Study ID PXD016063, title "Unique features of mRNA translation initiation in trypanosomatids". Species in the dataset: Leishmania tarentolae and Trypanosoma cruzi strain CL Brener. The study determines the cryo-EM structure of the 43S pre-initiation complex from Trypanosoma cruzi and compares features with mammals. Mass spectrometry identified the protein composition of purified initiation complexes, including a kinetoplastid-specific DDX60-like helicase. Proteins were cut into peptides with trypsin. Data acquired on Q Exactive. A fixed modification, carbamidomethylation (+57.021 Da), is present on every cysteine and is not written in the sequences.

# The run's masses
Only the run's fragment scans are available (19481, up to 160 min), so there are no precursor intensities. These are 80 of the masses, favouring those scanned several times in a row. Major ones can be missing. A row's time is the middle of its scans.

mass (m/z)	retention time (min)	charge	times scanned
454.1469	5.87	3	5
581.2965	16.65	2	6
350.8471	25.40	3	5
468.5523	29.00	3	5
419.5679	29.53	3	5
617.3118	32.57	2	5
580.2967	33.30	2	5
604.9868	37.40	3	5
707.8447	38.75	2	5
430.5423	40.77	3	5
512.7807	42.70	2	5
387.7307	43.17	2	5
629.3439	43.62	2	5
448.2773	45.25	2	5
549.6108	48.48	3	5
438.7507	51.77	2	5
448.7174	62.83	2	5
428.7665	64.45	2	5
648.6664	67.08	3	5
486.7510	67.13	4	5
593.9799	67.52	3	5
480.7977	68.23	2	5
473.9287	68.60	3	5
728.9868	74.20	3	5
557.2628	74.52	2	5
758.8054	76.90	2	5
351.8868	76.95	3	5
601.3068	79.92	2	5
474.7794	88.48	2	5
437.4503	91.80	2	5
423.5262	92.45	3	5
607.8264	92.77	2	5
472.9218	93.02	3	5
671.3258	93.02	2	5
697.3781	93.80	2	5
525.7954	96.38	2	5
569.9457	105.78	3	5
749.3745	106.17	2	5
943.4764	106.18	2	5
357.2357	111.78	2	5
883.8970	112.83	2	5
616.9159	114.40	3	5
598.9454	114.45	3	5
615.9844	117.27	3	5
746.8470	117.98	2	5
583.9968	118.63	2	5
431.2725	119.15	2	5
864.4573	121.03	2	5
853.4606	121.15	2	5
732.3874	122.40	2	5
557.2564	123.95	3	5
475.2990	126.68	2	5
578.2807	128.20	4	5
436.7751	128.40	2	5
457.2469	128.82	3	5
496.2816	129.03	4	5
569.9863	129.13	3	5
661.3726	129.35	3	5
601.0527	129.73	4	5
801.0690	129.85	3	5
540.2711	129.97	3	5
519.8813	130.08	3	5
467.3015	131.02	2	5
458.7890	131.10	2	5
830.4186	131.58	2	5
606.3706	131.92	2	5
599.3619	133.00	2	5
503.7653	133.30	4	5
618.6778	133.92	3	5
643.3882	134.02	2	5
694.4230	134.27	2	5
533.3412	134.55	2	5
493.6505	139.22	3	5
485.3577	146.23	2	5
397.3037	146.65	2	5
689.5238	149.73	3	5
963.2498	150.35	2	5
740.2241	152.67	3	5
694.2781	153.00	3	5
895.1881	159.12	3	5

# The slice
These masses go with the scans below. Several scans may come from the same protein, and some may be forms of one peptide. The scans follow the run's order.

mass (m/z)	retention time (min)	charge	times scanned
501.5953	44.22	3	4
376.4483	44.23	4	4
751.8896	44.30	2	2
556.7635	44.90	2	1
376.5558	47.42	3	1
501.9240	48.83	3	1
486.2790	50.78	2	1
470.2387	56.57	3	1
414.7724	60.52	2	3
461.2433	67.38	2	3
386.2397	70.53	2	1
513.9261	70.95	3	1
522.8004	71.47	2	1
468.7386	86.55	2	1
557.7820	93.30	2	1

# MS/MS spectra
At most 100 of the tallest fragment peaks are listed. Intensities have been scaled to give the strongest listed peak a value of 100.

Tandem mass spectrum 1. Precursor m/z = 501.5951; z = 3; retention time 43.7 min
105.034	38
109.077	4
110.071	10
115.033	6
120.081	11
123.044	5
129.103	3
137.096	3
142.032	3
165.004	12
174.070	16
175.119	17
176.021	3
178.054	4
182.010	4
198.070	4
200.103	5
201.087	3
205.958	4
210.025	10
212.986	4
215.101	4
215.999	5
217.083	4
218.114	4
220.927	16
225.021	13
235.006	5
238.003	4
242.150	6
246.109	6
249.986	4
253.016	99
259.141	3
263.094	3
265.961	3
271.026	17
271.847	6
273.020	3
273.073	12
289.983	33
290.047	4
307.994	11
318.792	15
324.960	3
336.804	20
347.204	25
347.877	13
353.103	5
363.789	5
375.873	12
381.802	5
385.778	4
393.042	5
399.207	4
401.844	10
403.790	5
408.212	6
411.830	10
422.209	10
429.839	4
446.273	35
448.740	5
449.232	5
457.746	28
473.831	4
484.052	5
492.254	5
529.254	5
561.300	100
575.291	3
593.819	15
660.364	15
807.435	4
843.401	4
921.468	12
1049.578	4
Putative peptide: SGTAHKNFVDVATR (99%)
From: 40S ribosomal protein S3 (Tc00.1047053430605.29, Q4CUL0, Trypanosoma cruzi)
Fragment ions:
561.300	y5
446.273	y4
347.204	y3
175.119	y1
660.364	y6
593.819	y10++
921.468	y8
120.081	imm(F)
422.209	b8++
110.071	imm(H)
246.109	b3
529.254	b10++
218.114	a3
843.401	b8
1049.578	y9
807.435	y7
259.141	y2-NH3

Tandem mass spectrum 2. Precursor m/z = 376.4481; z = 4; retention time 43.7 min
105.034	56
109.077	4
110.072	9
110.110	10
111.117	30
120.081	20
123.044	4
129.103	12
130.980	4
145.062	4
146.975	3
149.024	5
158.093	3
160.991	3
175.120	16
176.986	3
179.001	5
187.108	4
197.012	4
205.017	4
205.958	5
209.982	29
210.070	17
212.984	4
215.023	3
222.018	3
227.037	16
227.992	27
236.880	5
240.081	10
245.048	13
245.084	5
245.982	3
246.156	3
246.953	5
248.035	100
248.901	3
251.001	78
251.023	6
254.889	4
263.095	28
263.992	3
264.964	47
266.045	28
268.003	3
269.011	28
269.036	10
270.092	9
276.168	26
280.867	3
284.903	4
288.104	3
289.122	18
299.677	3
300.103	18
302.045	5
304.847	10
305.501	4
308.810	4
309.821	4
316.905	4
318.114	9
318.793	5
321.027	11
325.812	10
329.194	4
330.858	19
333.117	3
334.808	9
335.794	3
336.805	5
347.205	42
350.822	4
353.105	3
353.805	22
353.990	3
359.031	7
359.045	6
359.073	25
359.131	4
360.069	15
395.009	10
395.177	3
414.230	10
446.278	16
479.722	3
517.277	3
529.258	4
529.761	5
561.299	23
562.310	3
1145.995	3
The same neutral mass as scan 1, in a different charge state and at about the same time. The peaks in common include that scan's b10++, y1, y3, y4 and y5.
Putative peptide: SGTAHKNFVDVATR (90%)
From: 40S ribosomal protein S3 (Tc00.1047053430605.29, Q4CUL0, Trypanosoma cruzi)
Fragment ions:
347.205	y3
276.168	y2
561.299	y5
120.081	imm(F)
175.120	y1
446.278	y4
110.072	imm(H)
529.258	b10++
329.194	y3-H2O
145.062	b2
158.093	y1-NH3

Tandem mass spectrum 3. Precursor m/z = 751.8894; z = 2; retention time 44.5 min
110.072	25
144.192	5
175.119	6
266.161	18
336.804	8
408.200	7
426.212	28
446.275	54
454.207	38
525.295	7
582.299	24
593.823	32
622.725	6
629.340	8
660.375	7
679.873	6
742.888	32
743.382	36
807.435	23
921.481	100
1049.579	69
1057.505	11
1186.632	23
The same neutral mass as scan 1, in a different charge state. The peaks in common include that scan's y1, y4, y6, y7, y8, y9 and y10++.
Putative peptide: SGTAHKNFVDVATR (99%)
From: 40S ribosomal protein S3 (Tc00.1047053430605.29, Q4CUL0, Trypanosoma cruzi)
Fragment ions:
921.481	y8
1049.579	y9
446.275	y4
454.207	b5
743.382	prec-NH3++
742.888	prec-H2O++
593.823	y10++
426.212	a5
110.072	imm(H)
582.299	b6
1186.632	y10
807.435	y7
266.161	internal HK
1057.505	b10
629.340	y11++
660.375	y6
525.295	y9++
679.873	y12++
175.119	y1

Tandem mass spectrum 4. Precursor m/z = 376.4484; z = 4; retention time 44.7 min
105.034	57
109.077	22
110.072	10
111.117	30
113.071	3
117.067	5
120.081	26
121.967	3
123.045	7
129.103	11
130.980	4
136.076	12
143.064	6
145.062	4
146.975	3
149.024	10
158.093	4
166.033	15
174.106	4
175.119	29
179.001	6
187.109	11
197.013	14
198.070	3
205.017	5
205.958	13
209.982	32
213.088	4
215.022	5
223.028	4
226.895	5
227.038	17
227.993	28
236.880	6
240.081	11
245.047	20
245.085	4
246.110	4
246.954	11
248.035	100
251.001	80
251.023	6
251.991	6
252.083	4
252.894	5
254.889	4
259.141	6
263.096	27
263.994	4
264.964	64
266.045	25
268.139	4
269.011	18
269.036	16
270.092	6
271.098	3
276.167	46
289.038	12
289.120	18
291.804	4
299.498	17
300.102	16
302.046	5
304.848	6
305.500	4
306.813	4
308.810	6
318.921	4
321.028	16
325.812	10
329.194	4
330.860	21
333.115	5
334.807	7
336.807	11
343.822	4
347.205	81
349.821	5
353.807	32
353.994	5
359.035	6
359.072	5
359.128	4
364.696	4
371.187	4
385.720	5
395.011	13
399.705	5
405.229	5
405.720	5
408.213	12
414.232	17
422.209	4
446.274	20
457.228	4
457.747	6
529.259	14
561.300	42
The same neutral mass as scan 1, at another charge. Recurring here: scan 1's b3, b8++, b10++, y1, y3, y4 and y5.
Putative peptide: SGTAHKNFVDVATR (99%)
From: 40S ribosomal protein S3 (Tc00.1047053430605.29, Q4CUL0, Trypanosoma cruzi)
Fragment ions:
347.205	y3
276.167	y2
561.300	y5
175.119	y1
120.081	imm(F)
446.274	y4
529.259	b10++
110.072	imm(H)
259.141	y2-NH3
117.067	a2
422.209	b8++
174.106	y3++
158.093	y1-NH3
246.110	b3
329.194	y3-H2O
145.062	b2

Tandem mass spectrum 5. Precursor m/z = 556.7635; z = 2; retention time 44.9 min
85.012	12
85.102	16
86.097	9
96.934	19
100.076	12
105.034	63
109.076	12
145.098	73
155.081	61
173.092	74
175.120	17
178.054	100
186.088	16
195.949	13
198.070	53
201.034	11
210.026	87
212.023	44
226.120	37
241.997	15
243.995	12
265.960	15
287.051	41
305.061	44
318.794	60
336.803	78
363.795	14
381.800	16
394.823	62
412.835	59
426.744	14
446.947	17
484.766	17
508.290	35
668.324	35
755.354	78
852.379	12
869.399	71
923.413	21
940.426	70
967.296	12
Putative peptide: no confident match

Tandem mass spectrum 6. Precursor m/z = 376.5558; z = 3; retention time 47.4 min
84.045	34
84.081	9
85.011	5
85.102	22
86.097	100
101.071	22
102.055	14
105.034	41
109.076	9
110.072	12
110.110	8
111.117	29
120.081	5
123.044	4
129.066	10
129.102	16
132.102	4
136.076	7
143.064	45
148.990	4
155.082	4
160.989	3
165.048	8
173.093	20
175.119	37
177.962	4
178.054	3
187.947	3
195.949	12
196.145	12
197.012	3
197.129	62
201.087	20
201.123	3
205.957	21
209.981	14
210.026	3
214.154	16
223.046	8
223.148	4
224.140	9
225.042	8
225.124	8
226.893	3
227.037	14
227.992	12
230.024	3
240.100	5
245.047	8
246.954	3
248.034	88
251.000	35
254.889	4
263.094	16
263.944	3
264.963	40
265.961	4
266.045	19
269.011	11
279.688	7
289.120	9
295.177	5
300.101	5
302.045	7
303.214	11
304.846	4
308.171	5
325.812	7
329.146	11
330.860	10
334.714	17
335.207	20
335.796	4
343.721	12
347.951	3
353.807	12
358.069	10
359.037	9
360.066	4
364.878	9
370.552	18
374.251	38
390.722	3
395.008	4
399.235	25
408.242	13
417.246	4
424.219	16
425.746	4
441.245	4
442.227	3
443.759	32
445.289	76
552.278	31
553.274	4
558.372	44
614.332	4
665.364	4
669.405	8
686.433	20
Putative peptide: QLAEQLAAKR (99%)
From: 60S ribosomal protein L19, putative (Tc00.1047053508175.329, Q4E2W4, Trypanosoma cruzi)
Fragment ions:
86.097	imm(L/I)
445.289	y4
558.372	y5
374.251	y3
175.119	y1
84.045	imm(E-H2O)
443.759	y8++
552.278	b5-H2O
399.235	y7-H2O++
101.071	a1
686.433	y6
335.207	y6-NH3++
370.552	prec-H2O+++
214.154	a2
424.219	b4-H2O
102.055	imm(E)
408.242	y7++
343.721	y6++
329.146	internal AEQ
303.214	y2
84.081	imm(K-NH3)
224.140	b2-H2O
225.124	b2-NH3
669.405	y6-NH3
279.688	y5++
295.177	b3-H2O
223.148	y4++
665.364	b6-H2O
442.227	b4

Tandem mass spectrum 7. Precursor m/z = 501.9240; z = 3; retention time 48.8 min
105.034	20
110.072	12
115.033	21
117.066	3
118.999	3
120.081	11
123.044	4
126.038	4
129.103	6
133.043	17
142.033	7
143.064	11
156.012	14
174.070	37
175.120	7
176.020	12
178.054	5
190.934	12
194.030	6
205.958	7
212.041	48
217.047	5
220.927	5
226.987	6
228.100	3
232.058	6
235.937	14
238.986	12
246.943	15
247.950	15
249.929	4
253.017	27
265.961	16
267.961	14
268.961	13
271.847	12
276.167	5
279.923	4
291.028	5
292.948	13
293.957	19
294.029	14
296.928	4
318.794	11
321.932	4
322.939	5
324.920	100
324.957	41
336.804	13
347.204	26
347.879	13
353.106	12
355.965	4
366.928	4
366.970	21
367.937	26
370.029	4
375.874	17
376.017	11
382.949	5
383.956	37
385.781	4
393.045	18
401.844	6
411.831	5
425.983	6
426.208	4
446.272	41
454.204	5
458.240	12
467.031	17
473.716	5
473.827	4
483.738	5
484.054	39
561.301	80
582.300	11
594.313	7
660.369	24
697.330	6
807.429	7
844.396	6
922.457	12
Relative to scan 4, this peptide measures about 0.99 Da heavier. Recurring here: that scan's y1, y2, y3, y4 and y5.
Putative peptide: SGTAHKN(deam)FVDVATR (99%)
From: 40S ribosomal protein S3 (Tc00.1047053430605.29, Q4CUL0, Trypanosoma cruzi)
Fragment ions:
561.301	y5
446.272	y4
347.204	y3
660.369	y6
110.072	imm(H)
922.457	y8
120.081	imm(F)
582.300	b6
175.120	y1
594.313	y10++
807.429	y7
844.396	b8
697.330	b7
454.204	b5
276.167	y2
426.208	a5
228.100	b3-H2O
117.066	a2

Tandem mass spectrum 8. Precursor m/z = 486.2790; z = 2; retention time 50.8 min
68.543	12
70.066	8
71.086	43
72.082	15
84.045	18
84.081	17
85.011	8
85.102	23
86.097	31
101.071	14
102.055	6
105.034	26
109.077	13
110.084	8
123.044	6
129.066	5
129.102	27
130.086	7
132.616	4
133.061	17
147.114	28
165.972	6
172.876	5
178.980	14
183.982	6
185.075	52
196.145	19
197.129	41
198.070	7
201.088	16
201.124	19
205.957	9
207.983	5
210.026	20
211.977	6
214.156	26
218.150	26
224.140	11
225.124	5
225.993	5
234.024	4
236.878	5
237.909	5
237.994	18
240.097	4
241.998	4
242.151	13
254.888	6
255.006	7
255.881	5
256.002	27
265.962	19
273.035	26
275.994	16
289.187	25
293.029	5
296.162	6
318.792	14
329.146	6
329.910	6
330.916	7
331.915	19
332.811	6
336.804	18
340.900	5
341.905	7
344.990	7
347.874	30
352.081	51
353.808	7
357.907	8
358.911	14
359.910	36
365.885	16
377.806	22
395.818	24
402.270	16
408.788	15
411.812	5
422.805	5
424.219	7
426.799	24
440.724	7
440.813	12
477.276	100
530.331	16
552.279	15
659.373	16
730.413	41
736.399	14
Against scan 6, the neutral mass is about 156.10 Da lighter. Shifted by that mass: scan 6's y2 to 147.114 (y1 here), y3 to 218.150 (y2 here), y4 to 289.187 (y3 here), y5 to 402.270 (y4 here), y6 to 530.331 (y5 here).
Putative peptide: QLAEQLAAK (99%)
From: 60S ribosomal protein L19, putative (Tc00.1047053508175.329, Q4E2W4, Trypanosoma cruzi)
Fragment ions:
477.276	prec-H2O++
730.413	y7
86.097	imm(L/I)
147.114	y1
129.102	y1-H2O
218.150	y2
214.156	a2
289.187	y3
201.124	y2-NH3
84.045	imm(E-H2O)
84.081	imm(K-NH3)
530.331	y5
659.373	y6
402.270	y4
552.279	b5-H2O
101.071	a1
736.399	b7-H2O
242.151	b2
224.140	b2-H2O
130.086	y1-NH3
424.219	b4-H2O
102.055	imm(E)
329.146	internal AEQ
296.162	b3-NH3
225.124	b2-NH3

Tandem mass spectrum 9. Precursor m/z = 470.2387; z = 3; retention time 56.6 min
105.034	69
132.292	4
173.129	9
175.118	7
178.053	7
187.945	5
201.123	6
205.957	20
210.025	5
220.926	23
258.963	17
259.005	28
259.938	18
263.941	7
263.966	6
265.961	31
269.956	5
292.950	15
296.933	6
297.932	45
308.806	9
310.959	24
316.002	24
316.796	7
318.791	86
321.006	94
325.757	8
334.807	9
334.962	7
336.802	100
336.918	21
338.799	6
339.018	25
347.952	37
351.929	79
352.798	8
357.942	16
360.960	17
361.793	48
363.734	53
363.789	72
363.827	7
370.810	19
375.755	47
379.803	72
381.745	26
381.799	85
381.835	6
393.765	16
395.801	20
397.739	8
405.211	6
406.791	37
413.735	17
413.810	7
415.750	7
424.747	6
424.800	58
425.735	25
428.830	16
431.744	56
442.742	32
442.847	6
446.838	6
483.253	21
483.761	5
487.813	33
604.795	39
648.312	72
Putative peptide: LSNEGVMRPYSR (90%)
From: Uncharacterized protein (Tc00.1047053504105.60, Q4DZA7, Trypanosoma cruzi)
Fragment ions:
648.312	y11++
604.795	y10++
483.253	y8++
173.129	a2
175.118	y1
405.211	y6++
201.123	b2

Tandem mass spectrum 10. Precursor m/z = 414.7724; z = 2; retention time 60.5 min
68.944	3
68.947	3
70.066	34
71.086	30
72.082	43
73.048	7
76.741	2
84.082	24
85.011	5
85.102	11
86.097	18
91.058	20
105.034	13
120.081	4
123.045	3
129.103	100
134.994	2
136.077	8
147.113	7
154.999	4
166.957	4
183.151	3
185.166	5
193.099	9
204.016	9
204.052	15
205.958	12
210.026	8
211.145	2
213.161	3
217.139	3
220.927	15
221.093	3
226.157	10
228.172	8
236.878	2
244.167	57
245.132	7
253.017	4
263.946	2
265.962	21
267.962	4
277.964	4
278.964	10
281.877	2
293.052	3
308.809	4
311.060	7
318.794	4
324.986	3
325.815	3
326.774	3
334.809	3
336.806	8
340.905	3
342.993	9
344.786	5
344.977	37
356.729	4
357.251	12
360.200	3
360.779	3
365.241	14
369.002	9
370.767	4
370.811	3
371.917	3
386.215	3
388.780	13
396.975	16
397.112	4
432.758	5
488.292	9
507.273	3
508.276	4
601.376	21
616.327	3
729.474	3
Putative peptide: VKIMLPK (95%)
From: 40S ribosomal protein S3 (Tc00.1047053430605.29, Q4CUL0, Trypanosoma cruzi)
Fragment ions:
129.103	y1-H2O
244.167	y2
72.082	imm(V)
70.066	imm(P)
84.082	imm(K-NH3)
601.376	y5
86.097	imm(L/I)
365.241	y6++
357.251	y3
226.157	y2-H2O
488.292	y4
228.172	b2
147.113	y1
356.729	y6-NH3++
729.474	y6
211.145	b2-NH3

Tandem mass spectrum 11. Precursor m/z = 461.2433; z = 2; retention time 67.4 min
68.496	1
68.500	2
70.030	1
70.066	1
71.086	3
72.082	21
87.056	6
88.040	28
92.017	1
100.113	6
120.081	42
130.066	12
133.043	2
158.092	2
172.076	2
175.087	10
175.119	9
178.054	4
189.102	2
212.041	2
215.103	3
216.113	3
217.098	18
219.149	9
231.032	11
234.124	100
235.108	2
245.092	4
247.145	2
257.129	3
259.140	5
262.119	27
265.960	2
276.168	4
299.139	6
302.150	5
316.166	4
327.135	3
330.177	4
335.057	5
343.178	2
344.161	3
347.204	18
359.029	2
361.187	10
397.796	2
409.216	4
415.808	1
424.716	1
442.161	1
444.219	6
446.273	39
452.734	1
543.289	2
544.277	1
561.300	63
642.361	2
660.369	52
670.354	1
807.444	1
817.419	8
Relative to scan 2, the neutral mass is about 581.29 Da lighter. The peaks in common include scan 2's y1, y2, y3, y4 and y5.
Putative peptide: NFVDVATR (99%)
From: 40S ribosomal protein S3 (Tc00.1047053430605.29, Q4CUL0, Trypanosoma cruzi)
Fragment ions:
234.124	a2
561.300	y5
660.369	y6
120.081	imm(F)
446.273	y4
88.040	imm(D)
262.119	b2
72.082	imm(V)
347.204	y3
361.187	b3
175.119	y1
219.149	internal FV-CO
87.056	a1
259.140	y2-NH3
276.168	y2
245.092	b2-NH3
330.177	y3-NH3
344.161	b3-NH3
215.103	internal VD
343.178	b3-H2O
543.289	y5-H2O
247.145	internal FV
158.092	y1-NH3
642.361	y6-H2O
807.444	y7
544.277	y5-NH3
452.734	prec-NH3++

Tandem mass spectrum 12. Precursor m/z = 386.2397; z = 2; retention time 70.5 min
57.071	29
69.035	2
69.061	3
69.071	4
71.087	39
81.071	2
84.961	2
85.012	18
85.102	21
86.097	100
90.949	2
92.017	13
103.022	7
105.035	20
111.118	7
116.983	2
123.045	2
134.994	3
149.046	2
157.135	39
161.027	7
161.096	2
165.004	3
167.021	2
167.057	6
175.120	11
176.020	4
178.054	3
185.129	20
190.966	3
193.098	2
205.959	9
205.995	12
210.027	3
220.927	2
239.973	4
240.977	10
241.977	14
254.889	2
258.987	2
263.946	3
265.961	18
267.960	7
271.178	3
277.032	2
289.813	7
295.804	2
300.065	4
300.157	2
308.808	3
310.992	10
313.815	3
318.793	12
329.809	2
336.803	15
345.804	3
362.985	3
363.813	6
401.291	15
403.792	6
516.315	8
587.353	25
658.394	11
Putative peptide: LAADILR (80%)
From: 60S ribosomal protein L19, putative (Tc00.1047053508175.329, Q4E2W4, Trypanosoma cruzi), if the peptide is right
Fragment ions:
86.097	imm(L/I)
157.135	a2
587.353	y5
185.129	b2
401.291	y3
658.394	y6
175.120	y1
516.315	y4
271.178	y2-NH3
300.157	internal ADI

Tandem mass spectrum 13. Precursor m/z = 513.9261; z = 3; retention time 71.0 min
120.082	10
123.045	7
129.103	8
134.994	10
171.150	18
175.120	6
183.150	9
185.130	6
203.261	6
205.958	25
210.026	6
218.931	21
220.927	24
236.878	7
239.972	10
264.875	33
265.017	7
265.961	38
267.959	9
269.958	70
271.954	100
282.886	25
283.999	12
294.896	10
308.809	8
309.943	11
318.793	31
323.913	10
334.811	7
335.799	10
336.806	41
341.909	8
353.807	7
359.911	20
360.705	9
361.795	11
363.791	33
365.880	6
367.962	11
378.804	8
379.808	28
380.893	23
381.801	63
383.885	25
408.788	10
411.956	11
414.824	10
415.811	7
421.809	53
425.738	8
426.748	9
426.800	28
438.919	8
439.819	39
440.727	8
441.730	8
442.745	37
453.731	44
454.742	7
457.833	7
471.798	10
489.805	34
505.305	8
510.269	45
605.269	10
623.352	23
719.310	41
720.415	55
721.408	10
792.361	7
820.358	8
Putative peptide: FRDADNTPLTYAR (90%)
From: Uncharacterized protein (Tc00.1047053504105.60, Q4DZA7, Trypanosoma cruzi)
Fragment ions:
720.415	y6
510.269	y4
719.310	b6
623.352	y5
605.269	b5
120.082	imm(F)
360.705	y6++
820.358	b7
792.361	a7
175.120	y1

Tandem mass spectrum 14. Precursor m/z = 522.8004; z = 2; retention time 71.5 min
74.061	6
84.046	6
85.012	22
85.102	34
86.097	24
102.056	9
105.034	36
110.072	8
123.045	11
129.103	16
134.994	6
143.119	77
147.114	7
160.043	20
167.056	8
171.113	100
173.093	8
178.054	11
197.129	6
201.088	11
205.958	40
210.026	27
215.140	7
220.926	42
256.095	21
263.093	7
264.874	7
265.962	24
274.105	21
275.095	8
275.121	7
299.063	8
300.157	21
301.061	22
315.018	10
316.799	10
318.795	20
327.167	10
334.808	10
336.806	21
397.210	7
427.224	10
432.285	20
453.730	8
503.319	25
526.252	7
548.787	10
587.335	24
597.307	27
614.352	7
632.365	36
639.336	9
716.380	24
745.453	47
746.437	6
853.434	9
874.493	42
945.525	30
Putative peptide: VAELEATLAK (99%)
From: RNA-binding protein, putative (Tc00.1047053506211.60, Q4DYL2, Trypanosoma cruzi)
Fragment ions:
171.113	b2
143.119	a2
745.453	y7
874.493	y8
632.365	y6
945.525	y9
503.319	y5
86.097	imm(L/I)
300.157	b3
432.285	y4
129.103	y1-H2O
102.056	imm(E)
614.352	y6-H2O
147.114	y1
84.046	imm(E-H2O)
74.061	imm(T)
Likely co-fragmented peptide: DGTVPTAAHEAPLMR [z=3] - b3 274.105, y5 587.335, y6 716.380, y7 853.434

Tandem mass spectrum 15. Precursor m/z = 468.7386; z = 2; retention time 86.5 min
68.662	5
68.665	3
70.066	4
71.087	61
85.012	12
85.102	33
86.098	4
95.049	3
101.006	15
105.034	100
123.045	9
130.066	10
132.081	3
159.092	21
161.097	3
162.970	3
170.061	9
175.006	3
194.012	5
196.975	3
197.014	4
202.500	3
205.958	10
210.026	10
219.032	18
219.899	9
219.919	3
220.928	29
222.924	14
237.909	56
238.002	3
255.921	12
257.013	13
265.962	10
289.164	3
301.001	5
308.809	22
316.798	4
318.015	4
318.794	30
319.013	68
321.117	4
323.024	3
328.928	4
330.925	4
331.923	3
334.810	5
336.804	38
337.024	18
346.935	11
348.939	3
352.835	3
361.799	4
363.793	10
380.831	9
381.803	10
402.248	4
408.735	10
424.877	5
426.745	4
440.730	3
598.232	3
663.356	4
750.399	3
Putative peptide: WSNFLRN (90%)
From: Uncharacterized protein (Tc00.1047053504105.60, Q4DZA7, Trypanosoma cruzi)
Fragment ions:
159.092	imm(W)
86.098	imm(L/I)
663.356	y5
402.248	y3
289.164	y2
750.399	y6

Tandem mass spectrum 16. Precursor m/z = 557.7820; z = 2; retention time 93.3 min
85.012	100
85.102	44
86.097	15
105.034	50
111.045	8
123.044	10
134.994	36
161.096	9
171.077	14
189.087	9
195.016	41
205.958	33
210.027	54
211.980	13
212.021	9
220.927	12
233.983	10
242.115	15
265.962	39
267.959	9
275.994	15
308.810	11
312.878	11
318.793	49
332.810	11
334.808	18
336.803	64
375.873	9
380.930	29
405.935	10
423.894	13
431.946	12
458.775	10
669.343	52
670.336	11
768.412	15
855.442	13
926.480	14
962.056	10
Putative peptide: STASVLSYMR (90%)
From: Mitochondrial RNA binding complex 1 subunit (Tc00.1047053508837.160, Q4DUF2, Trypanosoma cruzi)
Fragment ions:
669.343	y5
768.412	y6
86.097	imm(L/I)
242.115	b3-H2O
171.077	b2-H2O
926.480	y8
855.442	y7
189.087	b2

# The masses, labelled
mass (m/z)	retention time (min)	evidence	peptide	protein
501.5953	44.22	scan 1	SGTAHKNFVDVATR	40S ribosomal protein S3 (Q4CUL0)
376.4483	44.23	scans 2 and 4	SGTAHKNFVDVATR	40S ribosomal protein S3 (Q4CUL0)
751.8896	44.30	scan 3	SGTAHKNFVDVATR	40S ribosomal protein S3 (Q4CUL0)
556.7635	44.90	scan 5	unknown	-
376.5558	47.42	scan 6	QLAEQLAAKR	60S ribosomal protein L19, putative (Q4E2W4)
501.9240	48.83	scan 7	SGTAHKN(deam)FVDVATR	40S ribosomal protein S3 (Q4CUL0)
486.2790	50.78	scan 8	QLAEQLAAK	60S ribosomal protein L19, putative (Q4E2W4)
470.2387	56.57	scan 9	LSNEGVMRPYSR	Uncharacterized protein (Q4DZA7)
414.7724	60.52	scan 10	VKIMLPK	40S ribosomal protein S3 (Q4CUL0)
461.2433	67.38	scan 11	NFVDVATR	40S ribosomal protein S3 (Q4CUL0)
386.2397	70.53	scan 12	LAADILR (uncertain)	60S ribosomal protein L19, putative (Q4E2W4), if the peptide is right
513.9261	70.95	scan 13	FRDADNTPLTYAR	Uncharacterized protein (Q4DZA7)
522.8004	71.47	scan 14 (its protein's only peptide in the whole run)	VAELEATLAK	RNA-binding protein, putative (Q4DYL2) (rests on one peptide)
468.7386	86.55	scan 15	WSNFLRN	Uncharacterized protein (Q4DZA7)
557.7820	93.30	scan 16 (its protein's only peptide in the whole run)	STASVLSYMR	Mitochondrial RNA binding complex 1 subunit (Q4DUF2) (rests on one peptide)

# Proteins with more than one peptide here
- Scans 1, 2, 3, 4, 7, 10 and 11: 3 peptides of 40S ribosomal protein S3 (Tc00.1047053430605.29, Q4CUL0, Trypanosoma cruzi). These scans cover residues 159-172 and 185-191 of its 214 residues.
- Scans 6 and 8: 2 peptides of 60S ribosomal protein L19, putative (Tc00.1047053508175.329, Q4E2W4, Trypanosoma cruzi). These scans cover residues 154-163 of its 372 residues. Scan 12 may belong here too.
- Scans 9, 13 and 15: 3 peptides of Uncharacterized protein (Tc00.1047053504105.60, Q4DZA7, Trypanosoma cruzi). These scans cover residues 39-63 and 154-160 of its 160 residues.